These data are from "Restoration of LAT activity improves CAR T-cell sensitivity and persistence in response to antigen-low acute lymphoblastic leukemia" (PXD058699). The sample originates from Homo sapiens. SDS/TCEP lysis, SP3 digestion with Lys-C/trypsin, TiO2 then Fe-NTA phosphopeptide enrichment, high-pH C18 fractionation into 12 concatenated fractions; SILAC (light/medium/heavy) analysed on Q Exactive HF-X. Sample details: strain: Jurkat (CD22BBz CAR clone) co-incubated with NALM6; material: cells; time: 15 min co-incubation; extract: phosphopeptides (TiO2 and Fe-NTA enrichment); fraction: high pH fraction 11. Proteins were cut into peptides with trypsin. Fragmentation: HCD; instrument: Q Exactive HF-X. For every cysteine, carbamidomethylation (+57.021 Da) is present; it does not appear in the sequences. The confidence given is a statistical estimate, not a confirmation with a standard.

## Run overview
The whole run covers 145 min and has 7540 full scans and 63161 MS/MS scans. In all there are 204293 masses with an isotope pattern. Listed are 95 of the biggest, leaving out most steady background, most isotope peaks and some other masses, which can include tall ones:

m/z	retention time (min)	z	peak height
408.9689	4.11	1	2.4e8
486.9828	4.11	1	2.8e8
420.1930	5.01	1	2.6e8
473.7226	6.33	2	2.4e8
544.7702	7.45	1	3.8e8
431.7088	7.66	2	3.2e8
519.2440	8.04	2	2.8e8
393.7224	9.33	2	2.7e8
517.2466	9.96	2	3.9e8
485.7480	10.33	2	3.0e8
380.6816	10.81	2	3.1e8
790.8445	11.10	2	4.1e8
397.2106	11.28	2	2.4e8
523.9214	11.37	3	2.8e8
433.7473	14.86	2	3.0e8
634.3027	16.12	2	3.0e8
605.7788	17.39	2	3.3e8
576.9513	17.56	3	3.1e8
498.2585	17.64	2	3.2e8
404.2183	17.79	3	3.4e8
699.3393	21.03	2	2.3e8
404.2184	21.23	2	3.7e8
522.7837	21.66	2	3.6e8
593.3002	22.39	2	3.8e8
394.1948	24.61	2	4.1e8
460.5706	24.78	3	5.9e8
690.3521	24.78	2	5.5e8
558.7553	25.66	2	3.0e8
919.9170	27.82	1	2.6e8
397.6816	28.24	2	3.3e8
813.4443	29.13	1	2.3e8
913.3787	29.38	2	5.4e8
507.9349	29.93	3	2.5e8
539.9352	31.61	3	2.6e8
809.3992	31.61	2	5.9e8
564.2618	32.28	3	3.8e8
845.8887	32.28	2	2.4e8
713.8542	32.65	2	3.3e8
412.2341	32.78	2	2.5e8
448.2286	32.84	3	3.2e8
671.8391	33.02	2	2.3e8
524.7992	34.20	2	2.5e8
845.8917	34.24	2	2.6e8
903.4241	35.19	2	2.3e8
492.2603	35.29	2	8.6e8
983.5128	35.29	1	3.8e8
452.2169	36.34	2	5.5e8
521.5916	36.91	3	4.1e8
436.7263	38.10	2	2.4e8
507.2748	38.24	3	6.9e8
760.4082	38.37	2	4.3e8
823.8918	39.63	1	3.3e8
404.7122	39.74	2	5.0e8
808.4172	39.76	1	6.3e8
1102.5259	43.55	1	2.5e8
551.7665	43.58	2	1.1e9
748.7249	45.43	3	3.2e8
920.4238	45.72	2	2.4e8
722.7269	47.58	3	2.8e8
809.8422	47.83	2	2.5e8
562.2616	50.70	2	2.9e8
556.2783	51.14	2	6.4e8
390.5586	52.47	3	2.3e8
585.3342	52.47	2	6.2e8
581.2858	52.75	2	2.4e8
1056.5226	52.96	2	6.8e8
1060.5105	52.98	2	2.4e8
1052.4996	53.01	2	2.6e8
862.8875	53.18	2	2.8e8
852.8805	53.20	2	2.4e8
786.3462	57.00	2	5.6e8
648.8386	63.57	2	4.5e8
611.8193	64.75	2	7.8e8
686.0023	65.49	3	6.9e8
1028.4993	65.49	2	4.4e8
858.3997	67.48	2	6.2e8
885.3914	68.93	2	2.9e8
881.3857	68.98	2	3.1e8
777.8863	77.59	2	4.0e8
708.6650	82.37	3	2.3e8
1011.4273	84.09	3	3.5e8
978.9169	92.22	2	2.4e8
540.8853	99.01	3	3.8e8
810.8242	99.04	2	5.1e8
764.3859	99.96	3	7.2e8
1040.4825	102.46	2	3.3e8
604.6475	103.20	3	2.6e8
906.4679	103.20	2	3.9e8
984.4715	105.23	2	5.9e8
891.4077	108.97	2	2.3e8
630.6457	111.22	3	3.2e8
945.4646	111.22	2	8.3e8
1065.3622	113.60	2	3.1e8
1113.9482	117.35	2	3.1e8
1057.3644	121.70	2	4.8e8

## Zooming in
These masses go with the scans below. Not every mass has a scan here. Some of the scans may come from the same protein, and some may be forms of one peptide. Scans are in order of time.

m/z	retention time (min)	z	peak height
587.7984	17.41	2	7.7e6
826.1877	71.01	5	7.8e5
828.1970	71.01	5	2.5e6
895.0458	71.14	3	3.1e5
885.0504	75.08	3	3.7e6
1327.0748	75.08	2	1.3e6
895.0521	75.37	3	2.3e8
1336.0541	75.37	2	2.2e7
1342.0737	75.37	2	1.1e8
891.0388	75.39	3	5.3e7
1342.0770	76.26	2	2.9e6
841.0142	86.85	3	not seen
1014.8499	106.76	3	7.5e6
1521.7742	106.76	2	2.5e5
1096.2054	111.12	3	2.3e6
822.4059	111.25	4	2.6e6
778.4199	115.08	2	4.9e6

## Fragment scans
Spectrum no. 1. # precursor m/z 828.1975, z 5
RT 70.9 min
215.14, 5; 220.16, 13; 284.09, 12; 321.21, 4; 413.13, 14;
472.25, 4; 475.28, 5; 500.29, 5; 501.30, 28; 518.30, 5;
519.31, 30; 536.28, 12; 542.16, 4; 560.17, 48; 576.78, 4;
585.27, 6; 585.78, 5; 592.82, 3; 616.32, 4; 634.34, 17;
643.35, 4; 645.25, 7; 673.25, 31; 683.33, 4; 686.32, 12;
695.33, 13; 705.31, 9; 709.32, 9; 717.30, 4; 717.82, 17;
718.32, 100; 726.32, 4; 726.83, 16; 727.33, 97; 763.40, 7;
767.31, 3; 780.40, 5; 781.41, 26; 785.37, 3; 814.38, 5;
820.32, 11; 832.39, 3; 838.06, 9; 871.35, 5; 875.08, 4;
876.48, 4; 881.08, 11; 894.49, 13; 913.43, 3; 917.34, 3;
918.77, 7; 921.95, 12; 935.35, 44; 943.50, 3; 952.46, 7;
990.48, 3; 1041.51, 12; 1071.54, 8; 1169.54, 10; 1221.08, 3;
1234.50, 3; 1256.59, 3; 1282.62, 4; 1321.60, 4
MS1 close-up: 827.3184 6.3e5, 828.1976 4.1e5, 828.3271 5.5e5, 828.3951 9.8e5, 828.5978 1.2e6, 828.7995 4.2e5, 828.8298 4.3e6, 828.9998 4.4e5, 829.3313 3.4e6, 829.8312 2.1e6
Sequence: VER[Label:13C(6)]LSS[Phospho]GPEQITLEASSTEGHPGAPSPQHTDQTEAFQK[Label:2H(4)] - 0.45; else VER[Label:13C(6)]LS[Phospho]SGPEQITLEASSTEGHPGAPSPQHTDQTEAFQK[Label:2H(4)] - 0.40
Too few site-determining ions to place the modification firmly.
Source protein: Pyridoxal-dependent decarboxylase domain-containing protein 1 (PDXDC1, Q6P996)
Annotated peaks for the leading candidate:
y9: 1071.54
y17++: 921.95
y18++: 990.48
y22+++: 785.37
y23++: 1221.08
y23+++: 814.38
y24++: 1256.59
y24+++: 838.06
y25+++: 881.08
y26+++: 918.77
y27+++: 952.46
b10: 1169.54
b10++: 585.27
b11: 1282.62
y17-NH3++: 913.43
b9-H3PO4: 943.50
b9-H3PO4++: 472.25
b10-H3PO4++: 536.28
b11-H3PO4++: 592.82
b12-H3PO4++: 643.35
b12-H2O++: 683.33

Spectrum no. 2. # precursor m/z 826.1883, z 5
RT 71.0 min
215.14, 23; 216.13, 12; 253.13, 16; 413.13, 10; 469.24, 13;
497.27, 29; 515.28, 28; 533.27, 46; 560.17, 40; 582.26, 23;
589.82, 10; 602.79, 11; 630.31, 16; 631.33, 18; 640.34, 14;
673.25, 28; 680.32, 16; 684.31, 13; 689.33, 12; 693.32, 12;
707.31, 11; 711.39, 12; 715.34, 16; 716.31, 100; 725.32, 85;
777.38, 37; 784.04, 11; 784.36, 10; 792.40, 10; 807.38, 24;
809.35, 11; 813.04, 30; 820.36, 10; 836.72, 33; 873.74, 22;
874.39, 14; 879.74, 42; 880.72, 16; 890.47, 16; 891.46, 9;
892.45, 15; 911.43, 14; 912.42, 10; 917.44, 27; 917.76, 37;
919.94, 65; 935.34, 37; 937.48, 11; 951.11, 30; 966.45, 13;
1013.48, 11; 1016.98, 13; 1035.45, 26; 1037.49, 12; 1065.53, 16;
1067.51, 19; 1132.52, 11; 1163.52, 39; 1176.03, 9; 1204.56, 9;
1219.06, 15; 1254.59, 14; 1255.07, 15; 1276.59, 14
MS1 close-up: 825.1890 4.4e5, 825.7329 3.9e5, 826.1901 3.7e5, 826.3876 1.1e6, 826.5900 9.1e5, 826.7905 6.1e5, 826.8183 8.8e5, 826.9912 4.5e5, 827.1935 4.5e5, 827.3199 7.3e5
Sequence: VERLS[Phospho]SGPEQITLEASSTEGHPGAPSPQHTDQTEAFQK - 0.50; else VERLSS[Phospho]GPEQITLEASSTEGHPGAPSPQHTDQTEAFQK - 0.40
Too few site-determining ions to place the modification firmly.
Source protein: Pyridoxal-dependent decarboxylase domain-containing protein 1 (PDXDC1, Q6P996)
Annotated peaks for the leading candidate:
y8: 966.45
y9: 1067.51
y10: 1204.56
y10++: 602.79
y12++: 715.34
y14++: 807.38
y17++: 919.94
y19++: 1016.98
y22+++: 784.04
y23++: 1219.06
y23+++: 813.04
y24++: 1254.59
y24+++: 836.72
y25+++: 879.74
y26+++: 917.44
y27+++: 951.11
b7: 809.35
b9: 1035.45
b10: 1163.52
b10++: 582.26
b11: 1276.59
b12++: 689.33
y17-NH3++: 911.43
b7-H3PO4: 711.39
b9-H3PO4: 937.48
b9-H3PO4++: 469.24
b10-H3PO4: 1065.53
b10-H3PO4++: 533.27
b11-H3PO4++: 589.82
b12-H3PO4++: 640.34
b12-H2O++: 680.32
internal IT: 215.14

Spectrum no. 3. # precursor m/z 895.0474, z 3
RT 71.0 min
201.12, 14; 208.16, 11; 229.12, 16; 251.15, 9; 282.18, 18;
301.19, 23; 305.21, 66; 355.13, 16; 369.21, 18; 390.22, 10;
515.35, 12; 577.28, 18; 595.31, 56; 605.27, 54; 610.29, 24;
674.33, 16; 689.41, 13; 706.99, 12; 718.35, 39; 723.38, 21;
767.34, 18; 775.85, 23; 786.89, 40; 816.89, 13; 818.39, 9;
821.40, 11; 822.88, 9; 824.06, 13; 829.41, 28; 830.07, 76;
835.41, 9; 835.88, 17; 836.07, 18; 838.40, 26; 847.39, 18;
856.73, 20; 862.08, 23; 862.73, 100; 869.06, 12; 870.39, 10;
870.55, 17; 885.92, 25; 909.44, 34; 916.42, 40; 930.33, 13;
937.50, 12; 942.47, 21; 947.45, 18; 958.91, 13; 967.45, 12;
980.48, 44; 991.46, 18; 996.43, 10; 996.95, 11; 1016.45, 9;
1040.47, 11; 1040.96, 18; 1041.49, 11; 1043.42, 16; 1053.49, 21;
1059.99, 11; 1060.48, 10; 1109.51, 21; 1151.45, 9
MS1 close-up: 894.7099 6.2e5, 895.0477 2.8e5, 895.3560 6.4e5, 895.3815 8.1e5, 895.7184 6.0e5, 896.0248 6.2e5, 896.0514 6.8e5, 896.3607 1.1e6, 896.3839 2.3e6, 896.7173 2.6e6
Sequence: R[Label:13C(6)]SAS[Phospho]PDDDLGSSNWEAADLGNEER[Label:13C(6)] - 0.75; else R[Label:13C(6)]S[Phospho]ASPDDDLGSSNWEAADLGNEER[Label:13C(6)] - 0.15
Too few site-determining ions to place the modification firmly.
Source protein: Small acidic protein (SMAP, O00193)
Annotated peaks for the leading candidate:
y5: 610.29
y6: 723.38
y7: 838.40
y8: 909.44
y9: 980.48
y10: 1109.51
b8: 930.33
b9: 1043.42
b4-H3PO4: 390.22

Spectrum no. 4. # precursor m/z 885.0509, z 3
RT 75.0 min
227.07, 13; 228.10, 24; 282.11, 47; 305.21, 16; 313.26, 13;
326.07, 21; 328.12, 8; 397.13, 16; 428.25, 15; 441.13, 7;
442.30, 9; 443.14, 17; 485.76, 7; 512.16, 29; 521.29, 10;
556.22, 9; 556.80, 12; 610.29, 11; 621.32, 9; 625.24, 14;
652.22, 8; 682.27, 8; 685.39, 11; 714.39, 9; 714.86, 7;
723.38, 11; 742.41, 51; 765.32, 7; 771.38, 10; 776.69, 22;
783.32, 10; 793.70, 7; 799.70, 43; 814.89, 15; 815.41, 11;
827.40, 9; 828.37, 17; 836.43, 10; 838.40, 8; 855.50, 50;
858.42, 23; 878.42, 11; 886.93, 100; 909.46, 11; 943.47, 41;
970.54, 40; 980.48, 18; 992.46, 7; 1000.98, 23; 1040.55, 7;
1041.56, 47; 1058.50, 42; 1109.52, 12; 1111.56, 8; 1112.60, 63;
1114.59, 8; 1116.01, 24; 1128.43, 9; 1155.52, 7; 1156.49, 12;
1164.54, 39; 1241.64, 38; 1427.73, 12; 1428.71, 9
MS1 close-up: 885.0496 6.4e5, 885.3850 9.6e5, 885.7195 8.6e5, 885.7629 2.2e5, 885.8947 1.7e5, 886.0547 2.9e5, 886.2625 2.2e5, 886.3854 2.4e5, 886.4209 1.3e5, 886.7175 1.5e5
Sequence: SAS[Phospho]PDDDLGSSNWEAADLGNEER[Label:13C(6)]K[Label:2H(4)] - 0.80; else S[Phospho]ASPDDDLGSSNWEAADLGNEER[Label:13C(6)]K[Label:2H(4)] - 0.20
Too few site-determining ions to place the modification firmly.
Source protein: Small acidic protein (SMAP, O00193)
Annotated peaks for the leading candidate:
y2: 313.26
y3: 442.30
y5: 685.39
y6: 742.41
y7: 855.50
y7++: 428.25
y8++: 485.76
y9: 1041.56
y9++: 521.29
y10: 1112.60
y10++: 556.80
y11: 1241.64
y11++: 621.32
y12: 1427.73
y13++: 771.38
y15++: 858.42
y16++: 886.93
y17++: 943.47
y18++: 1000.98
y19++: 1058.50
y20++: 1116.01
y21++: 1164.54
b3: 326.07
y16-NH3++: 878.42
y18-NH3++: 992.46
y21-H2O++: 1155.52
b3-H3PO4: 228.10
b8-H3PO4: 783.32
internal PDD: 328.12
internal PDDD: 443.14
internal PDDDL: 556.22

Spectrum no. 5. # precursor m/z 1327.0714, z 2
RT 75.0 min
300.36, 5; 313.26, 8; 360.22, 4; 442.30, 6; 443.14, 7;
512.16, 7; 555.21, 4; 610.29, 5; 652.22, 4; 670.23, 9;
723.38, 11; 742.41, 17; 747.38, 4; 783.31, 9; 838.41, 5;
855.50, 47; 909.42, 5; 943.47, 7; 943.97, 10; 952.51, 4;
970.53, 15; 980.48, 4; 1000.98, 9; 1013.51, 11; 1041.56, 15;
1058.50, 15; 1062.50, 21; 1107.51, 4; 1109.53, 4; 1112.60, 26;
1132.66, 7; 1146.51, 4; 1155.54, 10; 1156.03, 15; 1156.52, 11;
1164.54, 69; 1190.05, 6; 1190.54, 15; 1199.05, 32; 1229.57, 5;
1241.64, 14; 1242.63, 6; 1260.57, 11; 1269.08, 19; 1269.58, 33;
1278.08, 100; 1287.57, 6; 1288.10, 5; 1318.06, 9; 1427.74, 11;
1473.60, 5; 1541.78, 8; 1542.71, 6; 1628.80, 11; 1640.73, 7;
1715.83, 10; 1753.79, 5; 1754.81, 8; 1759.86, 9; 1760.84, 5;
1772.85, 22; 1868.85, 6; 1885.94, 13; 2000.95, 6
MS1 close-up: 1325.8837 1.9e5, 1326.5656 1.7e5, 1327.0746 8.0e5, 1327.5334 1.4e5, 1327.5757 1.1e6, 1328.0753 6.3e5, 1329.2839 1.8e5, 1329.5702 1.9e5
Sequence: SAS[Phospho]PDDDLGSSNWEAADLGNEER[Label:13C(6)]K[Label:2H(4)] - 0.98
Source protein: Small acidic protein (SMAP, O00193)
Annotated peaks:
y2: 313.26
y3: 442.30
y6: 742.41
y7: 855.50
y8: 970.53
y9: 1041.56
y10: 1112.60
y11: 1241.64
y12: 1427.74
y13: 1541.78
y14: 1628.80
y15: 1715.83
y16: 1772.85
y17: 1885.94
y17++: 943.47
y18: 2000.95
y18++: 1000.98
y19++: 1058.50
y21++: 1164.54
y8-H2O: 952.51
y16-H2O: 1754.81
y20-NH3++: 1107.51
y21-H2O++: 1155.54
y21-NH3++: 1156.03
y22-H3PO4++: 1199.05
b6-H3PO4: 555.21
b7-H3PO4: 670.23
b8-H3PO4: 783.31
precursor-H3PO4++: 1278.08
precursor-H2O++: 1318.06
y17++ isotope: 943.97

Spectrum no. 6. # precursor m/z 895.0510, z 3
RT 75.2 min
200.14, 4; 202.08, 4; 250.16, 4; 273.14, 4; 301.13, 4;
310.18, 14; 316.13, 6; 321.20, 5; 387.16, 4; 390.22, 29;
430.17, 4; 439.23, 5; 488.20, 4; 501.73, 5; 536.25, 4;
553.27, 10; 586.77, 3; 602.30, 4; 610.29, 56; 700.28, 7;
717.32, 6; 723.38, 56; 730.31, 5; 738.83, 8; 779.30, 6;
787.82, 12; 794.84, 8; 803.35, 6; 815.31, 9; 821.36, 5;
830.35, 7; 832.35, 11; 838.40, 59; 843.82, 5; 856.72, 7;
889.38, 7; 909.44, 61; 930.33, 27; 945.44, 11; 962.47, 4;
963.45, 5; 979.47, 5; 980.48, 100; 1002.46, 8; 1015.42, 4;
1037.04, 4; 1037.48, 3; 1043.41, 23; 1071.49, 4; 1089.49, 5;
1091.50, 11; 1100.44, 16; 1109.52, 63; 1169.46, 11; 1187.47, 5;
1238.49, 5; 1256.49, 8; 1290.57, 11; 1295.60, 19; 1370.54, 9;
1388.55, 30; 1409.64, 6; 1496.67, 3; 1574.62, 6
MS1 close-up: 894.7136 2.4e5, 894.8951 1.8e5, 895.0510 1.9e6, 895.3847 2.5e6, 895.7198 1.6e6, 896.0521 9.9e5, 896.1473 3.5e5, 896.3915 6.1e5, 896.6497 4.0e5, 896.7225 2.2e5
Sequence: R[Label:13C(6)]SAS[Phospho]PDDDLGSSNWEAADLGNEER[Label:13C(6)] - 0.98
Source protein: Small acidic protein (SMAP, O00193)
Annotated peaks:
y2: 310.18
y3: 439.23
y4: 553.27
y5: 610.29
y6: 723.38
y7: 838.40
y8: 909.44
y9: 980.48
y10: 1109.52
y11: 1295.60
y12: 1409.64
y13: 1496.67
b2: 250.16
b3: 321.20
b4: 488.20
b6: 700.28
b7: 815.31
b8: 930.33
b9: 1043.41
b10: 1100.44
b11: 1187.47
b13: 1388.55
b14: 1574.62
b14++: 787.82
y4-NH3: 536.25
y9-H2O: 962.47
y9-NH3: 963.45
y10-H2O: 1091.50
b4-H3PO4: 390.22
b6-H3PO4: 602.30
b7-H3PO4: 717.32
b8-H3PO4: 832.35
b9-H3PO4: 945.44
b10-H3PO4: 1002.46
b10-H3PO4++: 501.73
b11-H3PO4: 1089.49
b11-H2O: 1169.46
b12-H2O: 1256.49
b13-H3PO4: 1290.57
b13-H2O: 1370.54
b14-H3PO4++: 738.83
b14-NH3++: 779.30
b15-H3PO4++: 803.35
b15-NH3++: 843.82
a9: 1015.42
precursor-NH3+++: 889.38
internal SN: 202.08
internal NW-CO: 273.14
internal NW: 301.13
internal WE: 316.13
internal NWE: 430.17

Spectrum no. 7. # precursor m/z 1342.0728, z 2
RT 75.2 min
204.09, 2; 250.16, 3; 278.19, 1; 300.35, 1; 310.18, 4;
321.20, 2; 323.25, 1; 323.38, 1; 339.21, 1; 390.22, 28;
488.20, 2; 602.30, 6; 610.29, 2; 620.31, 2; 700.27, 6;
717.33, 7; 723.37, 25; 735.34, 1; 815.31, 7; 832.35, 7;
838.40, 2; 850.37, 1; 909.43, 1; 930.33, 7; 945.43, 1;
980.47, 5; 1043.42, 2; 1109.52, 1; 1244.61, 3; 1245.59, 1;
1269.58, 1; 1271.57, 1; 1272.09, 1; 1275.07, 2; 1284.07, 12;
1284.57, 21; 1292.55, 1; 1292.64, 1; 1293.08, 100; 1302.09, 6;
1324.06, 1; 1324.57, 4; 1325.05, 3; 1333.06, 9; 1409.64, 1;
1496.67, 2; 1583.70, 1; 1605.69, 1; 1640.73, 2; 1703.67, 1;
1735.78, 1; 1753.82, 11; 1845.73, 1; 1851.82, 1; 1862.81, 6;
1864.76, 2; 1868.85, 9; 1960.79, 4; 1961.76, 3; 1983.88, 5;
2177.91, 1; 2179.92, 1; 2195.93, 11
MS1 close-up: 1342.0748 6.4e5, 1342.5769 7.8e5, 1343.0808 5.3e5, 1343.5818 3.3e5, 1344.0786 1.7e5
The same neutral mass as scan 6, at another charge and at about the same time. Shared peaks include that scan's y5, y6, y7, y8, y9, y10, y12 and y13.
Sequence: R[Label:13C(6)]SAS[Phospho]PDDDLGSSNWEAADLGNEER[Label:13C(6)] - 0.99
Source protein: Small acidic protein (SMAP, O00193)
Annotated peaks:
y2: 310.18
y5: 610.29
y6: 723.37
y7: 838.40
y8: 909.43
y9: 980.47
y10: 1109.52
y12: 1409.64
y13: 1496.67
y14: 1583.70
y15: 1640.73
y16: 1753.82
y17: 1868.85
y18: 1983.88
y20: 2195.93
b2: 250.16
b3: 321.20
b4: 488.20
b6: 700.27
b7: 815.31
b8: 930.33
b9: 1043.42
b15: 1703.67
b17: 1845.73
b18: 1960.79
y16-H2O: 1735.78
y17-NH3: 1851.82
y20-H2O: 2177.91
b4-H3PO4: 390.22
b6-H3PO4: 602.30
b7-H3PO4: 717.33
b8-H3PO4: 832.35
b9-H3PO4: 945.43
b15-H3PO4: 1605.69
b18-H3PO4: 1862.81
precursor-H3PO4++: 1293.08
precursor-H2O++: 1333.06

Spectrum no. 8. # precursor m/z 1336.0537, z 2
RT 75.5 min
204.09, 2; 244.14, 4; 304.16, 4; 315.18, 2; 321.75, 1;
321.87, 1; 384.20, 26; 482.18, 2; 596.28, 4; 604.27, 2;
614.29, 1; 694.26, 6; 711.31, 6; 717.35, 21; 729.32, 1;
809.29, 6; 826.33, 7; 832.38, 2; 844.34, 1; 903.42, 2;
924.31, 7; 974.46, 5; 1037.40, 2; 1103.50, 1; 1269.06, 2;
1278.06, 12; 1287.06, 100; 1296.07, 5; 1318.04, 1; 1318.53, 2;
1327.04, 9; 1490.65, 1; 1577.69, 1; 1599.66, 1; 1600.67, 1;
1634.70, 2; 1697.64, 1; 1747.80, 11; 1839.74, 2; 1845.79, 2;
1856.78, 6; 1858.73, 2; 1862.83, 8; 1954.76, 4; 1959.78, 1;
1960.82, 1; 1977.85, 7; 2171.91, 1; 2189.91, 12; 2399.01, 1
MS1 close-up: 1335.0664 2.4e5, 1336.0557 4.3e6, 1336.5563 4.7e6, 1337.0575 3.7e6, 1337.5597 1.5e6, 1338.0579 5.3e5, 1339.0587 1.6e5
Sequence: RSAS[Phospho]PDDDLGSSNWEAADLGNEER - 0.99
Source protein: Small acidic protein (SMAP, O00193)
Annotated peaks:
y2: 304.16
y5: 604.27
y6: 717.35
y7: 832.38
y8: 903.42
y9: 974.46
y10: 1103.50
y13: 1490.65
y14: 1577.69
y15: 1634.70
y16: 1747.80
y17: 1862.83
y18: 1977.85
y20: 2189.91
b2: 244.14
b3: 315.18
b4: 482.18
b6: 694.26
b7: 809.29
b8: 924.31
b9: 1037.40
b15: 1697.64
b17: 1839.74
b18: 1954.76
y17-NH3: 1845.79
y18-NH3: 1960.82
y20-H2O: 2171.91
b4-H3PO4: 384.20
b6-H3PO4: 596.28
b7-H3PO4: 711.31
b8-H3PO4: 826.33
b15-H3PO4: 1599.66
b18-H3PO4: 1856.78
b23-H3PO4: 2399.01
precursor-H3PO4++: 1287.06
precursor-H2O++: 1327.04
b15-H3PO4 isotope: 1600.67

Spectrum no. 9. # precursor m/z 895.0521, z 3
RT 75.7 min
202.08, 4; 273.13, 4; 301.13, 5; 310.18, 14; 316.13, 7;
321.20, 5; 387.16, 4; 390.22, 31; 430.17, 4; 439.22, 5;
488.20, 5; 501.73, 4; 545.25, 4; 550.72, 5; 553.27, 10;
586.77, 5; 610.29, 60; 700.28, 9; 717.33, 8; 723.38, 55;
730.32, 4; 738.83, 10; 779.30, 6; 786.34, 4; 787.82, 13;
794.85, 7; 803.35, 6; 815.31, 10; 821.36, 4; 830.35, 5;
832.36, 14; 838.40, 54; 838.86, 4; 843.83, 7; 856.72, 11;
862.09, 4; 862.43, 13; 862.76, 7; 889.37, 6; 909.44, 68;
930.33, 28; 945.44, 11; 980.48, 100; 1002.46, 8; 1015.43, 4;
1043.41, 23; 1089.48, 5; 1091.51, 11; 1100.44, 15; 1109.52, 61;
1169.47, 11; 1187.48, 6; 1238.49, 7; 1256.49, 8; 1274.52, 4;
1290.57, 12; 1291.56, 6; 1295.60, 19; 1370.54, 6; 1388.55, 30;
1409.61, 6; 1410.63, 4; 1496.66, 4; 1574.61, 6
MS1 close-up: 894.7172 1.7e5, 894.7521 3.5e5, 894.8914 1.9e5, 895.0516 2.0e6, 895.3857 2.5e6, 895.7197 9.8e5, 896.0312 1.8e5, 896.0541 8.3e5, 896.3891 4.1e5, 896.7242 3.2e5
The same precursor as scan 6 and at about the same time. Shared peaks include that scan's y5, y6, y7, y8, y9, y10, y11 and y13.
Sequence: R[Label:13C(6)]SAS[Phospho]PDDDLGSSNWEAADLGNEER[Label:13C(6)] - 0.95
Source protein: Small acidic protein (SMAP, O00193)
Annotated peaks:
y2: 310.18
y3: 439.22
y4: 553.27
y5: 610.29
y6: 723.38
y7: 838.40
y8: 909.44
y9: 980.48
y10: 1109.52
y11: 1295.60
y13: 1496.66
b3: 321.20
b4: 488.20
b6: 700.28
b7: 815.31
b8: 930.33
b9: 1043.41
b10: 1100.44
b10++: 550.72
b11: 1187.48
b12: 1274.52
b13: 1388.55
b14: 1574.61
b14++: 787.82
y10-H2O: 1091.51
b4-H3PO4: 390.22
b7-H3PO4: 717.33
b8-H3PO4: 832.36
b9-H3PO4: 945.44
b10-H3PO4: 1002.46
b10-H3PO4++: 501.73
b11-H2O: 1169.47
b11-H3PO4++: 545.25
b12-H2O: 1256.49
b13-H3PO4: 1290.57
b13-H2O: 1370.54
b14-H3PO4++: 738.83
b14-NH3++: 779.30
b15-H3PO4++: 803.35
b15-NH3++: 843.83
b16-H3PO4++: 838.86
a9: 1015.43
precursor-NH3+++: 889.37
internal SN: 202.08
internal NW-CO: 273.13
internal NW: 301.13
internal WE: 316.13
internal NWE: 430.17

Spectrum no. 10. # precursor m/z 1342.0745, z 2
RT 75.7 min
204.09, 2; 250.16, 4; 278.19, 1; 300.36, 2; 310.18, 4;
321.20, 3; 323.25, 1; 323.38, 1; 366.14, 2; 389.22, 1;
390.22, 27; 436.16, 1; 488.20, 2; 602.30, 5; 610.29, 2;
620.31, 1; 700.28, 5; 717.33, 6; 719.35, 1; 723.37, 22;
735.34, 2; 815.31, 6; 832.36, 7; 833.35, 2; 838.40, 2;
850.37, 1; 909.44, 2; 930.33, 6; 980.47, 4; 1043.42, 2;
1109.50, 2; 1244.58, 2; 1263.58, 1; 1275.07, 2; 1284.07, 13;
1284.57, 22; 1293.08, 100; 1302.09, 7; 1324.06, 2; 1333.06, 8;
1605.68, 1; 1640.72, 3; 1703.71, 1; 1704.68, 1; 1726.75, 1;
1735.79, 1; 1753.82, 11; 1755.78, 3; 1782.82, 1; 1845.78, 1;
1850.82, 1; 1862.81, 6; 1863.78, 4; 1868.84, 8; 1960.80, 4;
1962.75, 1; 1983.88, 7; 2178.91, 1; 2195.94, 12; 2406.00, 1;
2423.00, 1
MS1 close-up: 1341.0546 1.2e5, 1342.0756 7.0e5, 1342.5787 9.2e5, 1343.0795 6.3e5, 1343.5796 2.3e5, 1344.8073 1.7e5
Same neutral mass as scan 9, in a different charge state and at about the same time. Shared peaks include scan 9's b9, y2, y5, y6, y7, y8, y9 and y10.
Sequence: R[Label:13C(6)]SAS[Phospho]PDDDLGSSNWEAADLGNEER[Label:13C(6)] - 0.98
Source protein: Small acidic protein (SMAP, O00193)
Annotated peaks:
y2: 310.18
y5: 610.29
y6: 723.37
y7: 838.40
y8: 909.44
y9: 980.47
y10: 1109.50
y15: 1640.72
y16: 1753.82
y17: 1868.84
y18: 1983.88
y20: 2195.94
b2: 250.16
b3: 321.20
b4: 488.20
b6: 700.28
b7: 815.31
b8: 930.33
b9: 1043.42
y16-H2O: 1735.79
y17-H2O: 1850.82
y20-NH3: 2178.91
y23-H3PO4: 2423.00
b4-H3PO4: 390.22
b6-H3PO4: 602.30
b7-H3PO4: 717.33
b8-H3PO4: 832.36
b15-H3PO4: 1605.68
b18-H3PO4: 1862.81
precursor-H3PO4++: 1293.08
precursor-H2O++: 1333.06

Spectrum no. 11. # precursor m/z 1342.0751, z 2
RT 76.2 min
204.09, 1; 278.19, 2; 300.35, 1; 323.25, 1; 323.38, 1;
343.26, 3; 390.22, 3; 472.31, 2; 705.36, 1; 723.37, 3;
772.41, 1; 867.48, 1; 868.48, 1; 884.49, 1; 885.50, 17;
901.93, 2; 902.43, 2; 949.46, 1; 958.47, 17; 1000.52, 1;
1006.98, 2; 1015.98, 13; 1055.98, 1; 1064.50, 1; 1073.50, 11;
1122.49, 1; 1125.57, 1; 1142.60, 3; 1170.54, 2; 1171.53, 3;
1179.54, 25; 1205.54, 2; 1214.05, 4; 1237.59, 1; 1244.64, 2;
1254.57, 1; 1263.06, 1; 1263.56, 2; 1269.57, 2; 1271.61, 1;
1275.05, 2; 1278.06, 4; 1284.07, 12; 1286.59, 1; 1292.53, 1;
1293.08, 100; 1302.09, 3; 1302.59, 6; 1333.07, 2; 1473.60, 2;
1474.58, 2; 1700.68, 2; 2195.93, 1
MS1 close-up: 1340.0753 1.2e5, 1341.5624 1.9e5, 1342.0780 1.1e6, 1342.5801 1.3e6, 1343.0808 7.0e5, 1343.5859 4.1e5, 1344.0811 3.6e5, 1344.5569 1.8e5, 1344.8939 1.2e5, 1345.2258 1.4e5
Sequence: R[Label:13C(6)]SAS[Phospho]PDDDLGSSNWEAADLGNEER[Label:13C(6)] - 0.45; else R[Label:13C(6)]S[Phospho]ASPDDDLGSSNWEAADLGNEER[Label:13C(6)] - 0.10
Too few site-determining ions to place the modification firmly.
Source protein: Small acidic protein (SMAP, O00193), if the peptide is right
Annotated peaks for the leading candidate:
y6: 723.37
y20: 2195.93
y6-H2O: 705.36
b4-H3PO4: 390.22
precursor-H3PO4++: 1293.08
precursor-H2O++: 1333.07

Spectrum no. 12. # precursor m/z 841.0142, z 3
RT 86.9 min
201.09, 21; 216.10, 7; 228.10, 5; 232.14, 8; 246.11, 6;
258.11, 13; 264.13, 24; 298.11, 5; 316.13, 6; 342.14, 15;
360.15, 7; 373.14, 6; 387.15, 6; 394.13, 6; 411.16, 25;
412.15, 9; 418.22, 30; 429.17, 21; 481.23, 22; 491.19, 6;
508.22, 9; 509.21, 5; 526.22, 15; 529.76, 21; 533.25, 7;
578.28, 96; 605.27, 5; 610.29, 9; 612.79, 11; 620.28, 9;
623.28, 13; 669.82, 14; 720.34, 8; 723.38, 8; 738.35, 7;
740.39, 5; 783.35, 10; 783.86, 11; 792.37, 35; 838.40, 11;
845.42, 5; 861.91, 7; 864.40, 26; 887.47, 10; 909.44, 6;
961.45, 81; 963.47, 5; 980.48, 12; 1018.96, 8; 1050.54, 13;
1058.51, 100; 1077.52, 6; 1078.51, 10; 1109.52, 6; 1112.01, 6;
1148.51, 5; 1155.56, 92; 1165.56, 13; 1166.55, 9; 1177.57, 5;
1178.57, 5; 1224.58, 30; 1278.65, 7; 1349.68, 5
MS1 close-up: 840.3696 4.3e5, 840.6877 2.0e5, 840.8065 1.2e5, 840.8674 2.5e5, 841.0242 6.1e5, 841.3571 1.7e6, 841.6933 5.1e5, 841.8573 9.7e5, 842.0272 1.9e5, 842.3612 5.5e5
Sequence: SASPDDDLGSS[Phospho]NWEAADLGNEER[Label:13C(6)] - 0.50; else SASPDDDLGS[Phospho]SNWEAADLGNEER[Label:13C(6)] - 0.35
Too few site-determining ions to place the modification firmly.
Source protein: Small acidic protein (SMAP, O00193)
Annotated peaks for the leading candidate:
y5: 610.29
y6: 723.38
y7: 838.40
y8: 909.44
y9: 980.48
y10: 1109.52
b3: 246.11
y14-H3PO4++: 783.35
b3-H2O: 228.10

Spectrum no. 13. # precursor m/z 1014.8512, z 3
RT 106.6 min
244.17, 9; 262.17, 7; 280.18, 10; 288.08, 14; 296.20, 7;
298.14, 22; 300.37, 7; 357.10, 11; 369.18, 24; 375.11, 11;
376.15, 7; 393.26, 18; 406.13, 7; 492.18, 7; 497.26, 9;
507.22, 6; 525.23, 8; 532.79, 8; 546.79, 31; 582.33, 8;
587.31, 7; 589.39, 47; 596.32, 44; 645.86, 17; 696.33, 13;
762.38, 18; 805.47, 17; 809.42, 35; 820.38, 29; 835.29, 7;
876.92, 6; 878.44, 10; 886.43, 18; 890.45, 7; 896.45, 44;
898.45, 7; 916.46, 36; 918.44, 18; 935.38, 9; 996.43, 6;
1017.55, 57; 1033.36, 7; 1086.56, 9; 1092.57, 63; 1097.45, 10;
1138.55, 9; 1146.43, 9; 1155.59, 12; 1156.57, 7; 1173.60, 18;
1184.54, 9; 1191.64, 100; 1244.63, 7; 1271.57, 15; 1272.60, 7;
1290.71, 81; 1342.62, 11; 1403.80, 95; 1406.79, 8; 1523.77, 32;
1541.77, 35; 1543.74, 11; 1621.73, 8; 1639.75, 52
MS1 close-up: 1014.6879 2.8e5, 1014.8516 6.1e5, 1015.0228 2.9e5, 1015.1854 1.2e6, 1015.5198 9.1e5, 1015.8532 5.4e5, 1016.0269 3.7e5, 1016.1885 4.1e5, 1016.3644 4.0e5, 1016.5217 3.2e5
Sequence: ASALSEHISPVVVIPAEASS[Phospho]PDSEPVLEK[Label:2H(4)] - 0.98
Source protein: Huntingtin-interacting protein 1 (HIP1, O00291)
Annotated peaks:
y2: 280.18
y3: 393.26
y5: 589.39
y7: 805.47
y9: 1017.55
y10: 1184.54
y11: 1271.57
y12: 1342.62
y15: 1639.75
y15++: 820.38
y16++: 876.92
b7: 696.33
b8: 809.42
b9: 896.45
b10++: 497.26
b11: 1092.57
b11++: 546.79
b12: 1191.64
b12++: 596.32
b13: 1290.71
b13++: 645.86
b14: 1403.80
y2-H2O: 262.17
y10-H3PO4: 1086.56
y11-H3PO4: 1173.60
y12-H3PO4: 1244.63
y15-H3PO4: 1541.77
y15-H2O: 1621.73
b9-H2O: 878.44
b12-H2O++: 587.31
internal PVV: 296.20
internal PAE: 298.14
internal PAEA: 369.18

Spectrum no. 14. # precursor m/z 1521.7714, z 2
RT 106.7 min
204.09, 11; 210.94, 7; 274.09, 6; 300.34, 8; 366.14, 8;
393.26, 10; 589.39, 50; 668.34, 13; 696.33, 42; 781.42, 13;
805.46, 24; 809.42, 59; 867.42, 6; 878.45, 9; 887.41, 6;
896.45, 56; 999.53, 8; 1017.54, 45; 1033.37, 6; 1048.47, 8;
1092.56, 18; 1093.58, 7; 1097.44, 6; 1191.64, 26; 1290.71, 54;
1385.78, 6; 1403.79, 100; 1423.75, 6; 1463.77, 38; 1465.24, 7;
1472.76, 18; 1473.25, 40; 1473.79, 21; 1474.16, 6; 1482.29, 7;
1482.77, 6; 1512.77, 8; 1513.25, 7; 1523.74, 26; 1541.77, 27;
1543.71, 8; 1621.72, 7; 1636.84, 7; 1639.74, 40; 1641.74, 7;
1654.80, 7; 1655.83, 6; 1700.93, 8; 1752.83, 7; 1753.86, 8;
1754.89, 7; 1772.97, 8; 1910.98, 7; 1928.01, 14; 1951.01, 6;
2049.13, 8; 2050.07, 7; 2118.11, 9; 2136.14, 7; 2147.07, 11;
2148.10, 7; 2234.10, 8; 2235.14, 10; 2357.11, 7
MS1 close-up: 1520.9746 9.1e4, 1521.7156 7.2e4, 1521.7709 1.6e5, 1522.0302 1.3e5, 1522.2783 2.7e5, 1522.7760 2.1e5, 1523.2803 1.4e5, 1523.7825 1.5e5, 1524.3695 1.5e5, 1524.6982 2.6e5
Same neutral mass as scan 13, in a different charge state and at about the same time. Recurring here: scan 13's b12, b13, b14, y3, y5, y7, y9 and y15.
Sequence: ASALSEHISPVVVIPAEASS[Phospho]PDSEPVLEK[Label:2H(4)] - 0.80; else ASALSEHISPVVVIPAEAS[Phospho]SPDSEPVLEK[Label:2H(4)] - 0.10
Too few site-determining ions to place the modification firmly.
Source protein: Huntingtin-interacting protein 1 (HIP1, O00291)
Annotated peaks for the leading candidate:
y3: 393.26
y5: 589.39
y7: 805.46
y9: 1017.54
y15: 1639.74
y16: 1752.83
y20: 2147.07
y21: 2234.10
b7: 696.33
b8: 809.42
b9: 896.45
b11: 1092.56
b12: 1191.64
b13: 1290.71
b14: 1403.79
b17: 1700.93
y9-H2O: 999.53
y15-H3PO4: 1541.77
y15-H2O: 1621.72
y20-H3PO4: 2049.13
y21-H3PO4: 2136.14
b14-H2O: 1385.78
b20-H3PO4: 1928.01
a7: 668.34
a8: 781.42
precursor-H2O++: 1512.77
precursor-NH3++: 1513.25

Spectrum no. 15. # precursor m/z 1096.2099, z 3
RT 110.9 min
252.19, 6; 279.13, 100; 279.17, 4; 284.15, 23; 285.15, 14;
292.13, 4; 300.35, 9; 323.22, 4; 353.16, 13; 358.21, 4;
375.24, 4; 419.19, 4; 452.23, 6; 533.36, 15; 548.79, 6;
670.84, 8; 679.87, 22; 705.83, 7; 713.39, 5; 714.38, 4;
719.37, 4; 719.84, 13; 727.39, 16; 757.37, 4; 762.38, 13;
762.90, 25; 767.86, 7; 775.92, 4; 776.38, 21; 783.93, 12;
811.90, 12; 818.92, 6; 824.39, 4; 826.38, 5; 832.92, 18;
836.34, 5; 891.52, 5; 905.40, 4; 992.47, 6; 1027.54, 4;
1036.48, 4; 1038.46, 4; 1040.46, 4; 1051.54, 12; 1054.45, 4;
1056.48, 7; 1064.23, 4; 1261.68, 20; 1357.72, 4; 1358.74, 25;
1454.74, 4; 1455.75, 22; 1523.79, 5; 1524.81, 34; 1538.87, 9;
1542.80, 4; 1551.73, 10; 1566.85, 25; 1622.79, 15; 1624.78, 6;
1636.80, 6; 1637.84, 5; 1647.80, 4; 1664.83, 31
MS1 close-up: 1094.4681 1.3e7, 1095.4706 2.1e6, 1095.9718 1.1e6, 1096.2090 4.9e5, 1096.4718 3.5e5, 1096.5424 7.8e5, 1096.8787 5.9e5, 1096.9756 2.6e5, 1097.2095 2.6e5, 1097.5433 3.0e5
Sequence: TNHVEGNR[Label:13C(6)]LS[Phospho]PFLIPS[Phospho]PPICQTEPLATK[Label:2H(4)] - 0.99
Source protein: Methylcytosine dioxygenase TET2 (TET2, Q6N021)
Annotated peaks:
y2: 252.19
y3: 323.22
y5: 533.36
y8: 891.52
y9: 1051.54
y11: 1261.68
y12: 1358.74
y12++: 679.87
y14: 1622.79
y14++: 811.90
b3: 353.16
b4: 452.23
b9: 1027.54
b12++: 719.84
b13: 1551.73
b13++: 776.38
b14: 1664.83
b14++: 832.92
y13-H3PO4++: 714.38
y14-H3PO4: 1524.81
y14-H3PO4++: 762.90
b10-H3PO4++: 548.79
b12-H3PO4++: 670.84
b13-H3PO4++: 727.39
b13-NH3++: 767.86
b14-H3PO4: 1566.85
b14-NH3: 1647.80
b14-H3PO4++: 783.93
b14-NH3++: 824.39
internal PFL: 358.21

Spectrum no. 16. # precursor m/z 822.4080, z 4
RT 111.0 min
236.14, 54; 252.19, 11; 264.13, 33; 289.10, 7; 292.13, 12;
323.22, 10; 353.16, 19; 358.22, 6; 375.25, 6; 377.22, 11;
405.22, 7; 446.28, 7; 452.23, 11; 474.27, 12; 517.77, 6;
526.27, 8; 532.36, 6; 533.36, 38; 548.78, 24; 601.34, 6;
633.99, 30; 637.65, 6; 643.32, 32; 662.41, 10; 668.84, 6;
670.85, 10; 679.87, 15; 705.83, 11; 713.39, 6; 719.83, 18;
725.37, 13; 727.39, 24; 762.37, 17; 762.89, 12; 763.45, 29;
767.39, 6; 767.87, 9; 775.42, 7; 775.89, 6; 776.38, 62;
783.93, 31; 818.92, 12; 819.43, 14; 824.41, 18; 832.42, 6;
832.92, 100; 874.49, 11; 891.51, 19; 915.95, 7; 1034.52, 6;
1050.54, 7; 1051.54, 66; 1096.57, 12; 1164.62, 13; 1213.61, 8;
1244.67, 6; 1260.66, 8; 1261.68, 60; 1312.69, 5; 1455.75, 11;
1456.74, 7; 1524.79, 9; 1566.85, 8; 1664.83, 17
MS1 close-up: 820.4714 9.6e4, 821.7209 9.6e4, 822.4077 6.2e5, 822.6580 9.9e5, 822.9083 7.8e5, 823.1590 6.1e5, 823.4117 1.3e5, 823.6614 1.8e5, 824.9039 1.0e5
The same neutral mass as scan 15, at another charge and at about the same time. Recurring here: that scan's b14++, y2, y3, y5, y8, y9, y11 and y12++.
Sequence: TNHVEGNR[Label:13C(6)]LS[Phospho]PFLIPS[Phospho]PPICQTEPLATK[Label:2H(4)] - 0.99
Source protein: Methylcytosine dioxygenase TET2 (TET2, Q6N021)
Annotated peaks:
y2: 252.19
y3: 323.22
y5: 533.36
y6: 662.41
y7: 763.45
y8: 891.51
y9: 1051.54
y9++: 526.27
y10: 1164.62
y11: 1261.68
y12++: 679.87
b3: 353.16
b4: 452.23
b12++: 719.83
b13++: 776.38
b14: 1664.83
b14++: 832.92
y8-NH3: 874.49
y9-NH3: 1034.52
b10-H3PO4: 1096.57
b10-H3PO4++: 548.78
b12-H3PO4++: 670.85
b13-H3PO4++: 727.39
b13-NH3++: 767.87
b14-H3PO4: 1566.85
b14-H3PO4++: 783.93
b14-NH3++: 824.41
b16-H3PO4++: 915.95
internal CQ: 289.10

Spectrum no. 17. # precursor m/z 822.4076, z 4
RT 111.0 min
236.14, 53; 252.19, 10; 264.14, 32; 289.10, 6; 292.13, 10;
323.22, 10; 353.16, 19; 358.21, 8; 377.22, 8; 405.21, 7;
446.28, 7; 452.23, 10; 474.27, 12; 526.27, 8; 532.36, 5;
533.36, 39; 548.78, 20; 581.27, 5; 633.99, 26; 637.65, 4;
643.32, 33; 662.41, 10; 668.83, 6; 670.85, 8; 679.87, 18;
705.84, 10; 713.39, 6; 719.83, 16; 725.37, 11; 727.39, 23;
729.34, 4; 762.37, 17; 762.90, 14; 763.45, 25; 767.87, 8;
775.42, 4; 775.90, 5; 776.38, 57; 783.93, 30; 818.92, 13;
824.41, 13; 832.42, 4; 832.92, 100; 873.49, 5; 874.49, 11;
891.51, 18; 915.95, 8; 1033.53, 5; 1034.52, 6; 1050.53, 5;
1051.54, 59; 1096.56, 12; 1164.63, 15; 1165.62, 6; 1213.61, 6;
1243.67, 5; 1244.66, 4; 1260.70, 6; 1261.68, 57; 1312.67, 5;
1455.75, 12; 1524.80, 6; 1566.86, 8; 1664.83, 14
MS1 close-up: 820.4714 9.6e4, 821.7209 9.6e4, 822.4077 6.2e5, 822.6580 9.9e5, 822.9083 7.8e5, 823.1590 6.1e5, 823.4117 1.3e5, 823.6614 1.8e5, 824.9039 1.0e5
Same precursor as scan 16 and at about the same time. Shared peaks include that scan's y6, y7, y8, y9, y9++, y10, y11 and y12++.
Sequence: TNHVEGNR[Label:13C(6)]LS[Phospho]PFLIPS[Phospho]PPICQTEPLATK[Label:2H(4)] - 0.99
Source protein: Methylcytosine dioxygenase TET2 (TET2, Q6N021)
Annotated peaks:
y2: 252.19
y3: 323.22
y5: 533.36
y6: 662.41
y7: 763.45
y8: 891.51
y9: 1051.54
y9++: 526.27
y10: 1164.63
y11: 1261.68
y12++: 679.87
b3: 353.16
b4: 452.23
b5: 581.27
b12++: 719.83
b13++: 776.38
b14: 1664.83
b14++: 832.92
y8-NH3: 874.49
y9-H2O: 1033.53
y9-NH3: 1034.52
y11-H2O: 1243.67
y11-NH3: 1244.66
y14-H3PO4: 1524.80
b10-H3PO4: 1096.56
b10-H3PO4++: 548.78
b12-H3PO4++: 670.85
b13-H3PO4++: 727.39
b13-NH3++: 767.87
b14-H3PO4: 1566.86
b14-H3PO4++: 783.93
b14-NH3++: 824.41
b16-H3PO4++: 915.95
internal CQ: 289.10
internal PFL: 358.21

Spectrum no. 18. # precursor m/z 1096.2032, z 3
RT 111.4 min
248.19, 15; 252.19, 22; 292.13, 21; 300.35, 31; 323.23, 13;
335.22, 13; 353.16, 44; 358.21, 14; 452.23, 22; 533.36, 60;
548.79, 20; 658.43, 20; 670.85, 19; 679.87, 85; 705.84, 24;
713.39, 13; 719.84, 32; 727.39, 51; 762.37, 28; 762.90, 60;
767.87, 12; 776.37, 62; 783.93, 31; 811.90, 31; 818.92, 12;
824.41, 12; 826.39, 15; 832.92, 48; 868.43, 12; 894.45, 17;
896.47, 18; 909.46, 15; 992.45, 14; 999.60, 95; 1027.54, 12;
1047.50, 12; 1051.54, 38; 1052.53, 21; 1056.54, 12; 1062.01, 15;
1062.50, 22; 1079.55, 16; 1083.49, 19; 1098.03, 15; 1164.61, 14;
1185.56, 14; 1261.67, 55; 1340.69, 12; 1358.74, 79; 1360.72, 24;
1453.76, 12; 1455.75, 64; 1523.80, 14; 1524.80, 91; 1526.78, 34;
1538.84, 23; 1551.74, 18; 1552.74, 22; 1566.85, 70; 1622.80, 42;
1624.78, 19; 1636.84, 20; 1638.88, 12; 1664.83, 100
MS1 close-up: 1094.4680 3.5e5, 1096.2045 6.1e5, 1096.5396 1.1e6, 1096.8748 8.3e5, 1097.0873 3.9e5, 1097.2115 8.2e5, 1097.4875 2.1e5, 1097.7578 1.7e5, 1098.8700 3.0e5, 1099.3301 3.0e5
The same neutral mass as scan 17, at another charge and at about the same time. The peaks in common include that scan's b14++, y2, y3, y5, y9, y10, y11 and y12++.
Sequence: TNHVEGNR[Label:13C(6)]LS[Phospho]PFLIPS[Phospho]PPICQTEPLATK[Label:2H(4)] - 0.99
Source protein: Methylcytosine dioxygenase TET2 (TET2, Q6N021)
Annotated peaks:
y2: 252.19
y3: 323.23
y5: 533.36
y9: 1051.54
y10: 1164.61
y11: 1261.67
y12: 1358.74
y12++: 679.87
y14: 1622.80
y14++: 811.90
y15++: 868.43
b3: 353.16
b4: 452.23
b9: 1027.54
b12++: 719.84
b13: 1551.74
b13++: 776.37
b14: 1664.83
b14++: 832.92
b18++: 1062.01
y14-H3PO4: 1524.80
y14-H3PO4++: 762.90
b10-H3PO4++: 548.79
b12-H3PO4: 1340.69
b12-H3PO4++: 670.85
b13-H3PO4: 1453.76
b13-H3PO4++: 727.39
b13-NH3++: 767.87
b14-H3PO4: 1566.85
b14-H3PO4++: 783.93
b14-NH3++: 824.41
a14: 1636.84
internal PFL: 358.21
b18++ isotope: 1062.50
b13 isotope: 1552.74

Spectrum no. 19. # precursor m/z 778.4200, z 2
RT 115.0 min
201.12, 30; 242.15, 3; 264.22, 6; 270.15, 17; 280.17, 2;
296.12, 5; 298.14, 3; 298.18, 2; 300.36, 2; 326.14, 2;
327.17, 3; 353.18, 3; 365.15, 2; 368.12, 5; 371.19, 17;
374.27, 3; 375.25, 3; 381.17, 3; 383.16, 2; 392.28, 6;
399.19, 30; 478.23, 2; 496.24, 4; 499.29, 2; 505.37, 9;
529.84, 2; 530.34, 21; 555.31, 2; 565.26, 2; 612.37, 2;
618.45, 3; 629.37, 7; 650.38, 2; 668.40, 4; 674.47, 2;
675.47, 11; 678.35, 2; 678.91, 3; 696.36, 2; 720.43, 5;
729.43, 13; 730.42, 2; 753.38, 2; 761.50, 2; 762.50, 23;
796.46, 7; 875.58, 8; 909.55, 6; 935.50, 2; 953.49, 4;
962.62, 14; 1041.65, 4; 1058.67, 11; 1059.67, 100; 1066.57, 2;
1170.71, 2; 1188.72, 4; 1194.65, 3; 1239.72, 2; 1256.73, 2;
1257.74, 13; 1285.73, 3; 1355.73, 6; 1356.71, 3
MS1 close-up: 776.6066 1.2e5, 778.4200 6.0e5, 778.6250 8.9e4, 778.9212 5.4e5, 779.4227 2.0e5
Sequence: TVS[Phospho]EPSLSGLLQIK[Label:2H(4)] - 0.99
Source protein: Methylcytosine dioxygenase TET2 (TET2, Q6N021)
Annotated peaks:
y2: 264.22
y3: 392.28
y4: 505.37
y5: 618.45
y6: 675.47
y7: 762.50
y8: 875.58
y9: 962.62
y10: 1059.67
y10++: 530.34
y11: 1188.72
y12: 1355.73
b2: 201.12
b3: 368.12
y3-H2O: 374.27
y3-NH3: 375.25
y10-H2O: 1041.65
y11-H2O: 1170.71
y12-H3PO4: 1257.74
y12-H3PO4++: 629.37
y13-H3PO4++: 678.91
b3-H3PO4: 270.15
b4-H3PO4: 399.19
b5-H3PO4: 496.24
b7-H3PO4: 696.36
b10-H3PO4: 953.49
b11-H3PO4: 1066.57
precursor-H3PO4++: 729.43
internal LQ: 242.15
internal PSL-H2O: 280.17
internal PSL: 298.18
internal PSLSGL: 555.31

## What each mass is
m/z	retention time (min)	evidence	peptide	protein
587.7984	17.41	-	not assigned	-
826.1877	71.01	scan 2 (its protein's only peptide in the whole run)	VERLS[Phospho]SGPEQITLEASSTEGHPGAPSPQHTDQTEAFQK (site uncertain)	PDXDC1 (rests on one peptide)
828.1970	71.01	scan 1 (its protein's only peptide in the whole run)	VER[Label:13C(6)]LSS[Phospho]GPEQITLEASSTEGHPGAPSPQHTDQTEAFQK[Label:2H(4)] (site uncertain)	PDXDC1 (rests on one peptide)
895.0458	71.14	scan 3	R[Label:13C(6)]SAS[Phospho]PDDDLGSSNWEAADLGNEER[Label:13C(6)] (site uncertain)	SMAP
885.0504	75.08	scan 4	SAS[Phospho]PDDDLGSSNWEAADLGNEER[Label:13C(6)]K[Label:2H(4)] (site uncertain)	SMAP
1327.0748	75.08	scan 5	SAS[Phospho]PDDDLGSSNWEAADLGNEER[Label:13C(6)]K[Label:2H(4)]	SMAP
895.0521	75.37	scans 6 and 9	R[Label:13C(6)]SAS[Phospho]PDDDLGSSNWEAADLGNEER[Label:13C(6)]	SMAP
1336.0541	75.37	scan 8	RSAS[Phospho]PDDDLGSSNWEAADLGNEER	SMAP
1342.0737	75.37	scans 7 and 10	R[Label:13C(6)]SAS[Phospho]PDDDLGSSNWEAADLGNEER[Label:13C(6)]	SMAP
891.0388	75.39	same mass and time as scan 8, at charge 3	RSAS[Phospho]PDDDLGSSNWEAADLGNEER	SMAP
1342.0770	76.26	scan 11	R[Label:13C(6)]SAS[Phospho]PDDDLGSSNWEAADLGNEER[Label:13C(6)] (only a guess)	SMAP, if the peptide is right
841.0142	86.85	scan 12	SASPDDDLGSS[Phospho]NWEAADLGNEER[Label:13C(6)] (site uncertain)	SMAP
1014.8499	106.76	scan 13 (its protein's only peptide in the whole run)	ASALSEHISPVVVIPAEASS[Phospho]PDSEPVLEK[Label:2H(4)]	HIP1 (rests on one peptide)
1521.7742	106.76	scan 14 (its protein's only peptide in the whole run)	ASALSEHISPVVVIPAEASS[Phospho]PDSEPVLEK[Label:2H(4)] (site uncertain)	HIP1 (rests on one peptide)
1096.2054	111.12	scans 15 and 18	TNHVEGNR[Label:13C(6)]LS[Phospho]PFLIPS[Phospho]PPICQTEPLATK[Label:2H(4)]	TET2
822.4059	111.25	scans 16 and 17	TNHVEGNR[Label:13C(6)]LS[Phospho]PFLIPS[Phospho]PPICQTEPLATK[Label:2H(4)]	TET2
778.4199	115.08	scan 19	TVS[Phospho]EPSLSGLLQIK[Label:2H(4)]	TET2

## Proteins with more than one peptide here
- Scans 3, 4, 5, 6, 7, 8, 9, 10 and 12: 3 peptides of Small acidic protein (SMAP, O00193). These scans cover residues 14-38 of its 183 residues. Scan 11 may belong here too.
- Scans 15, 16, 17, 18 and 19: 2 peptides of Methylcytosine dioxygenase TET2 (TET2, Q6N021). These scans cover residues 6-33 and 97-110 of its 2002 residues.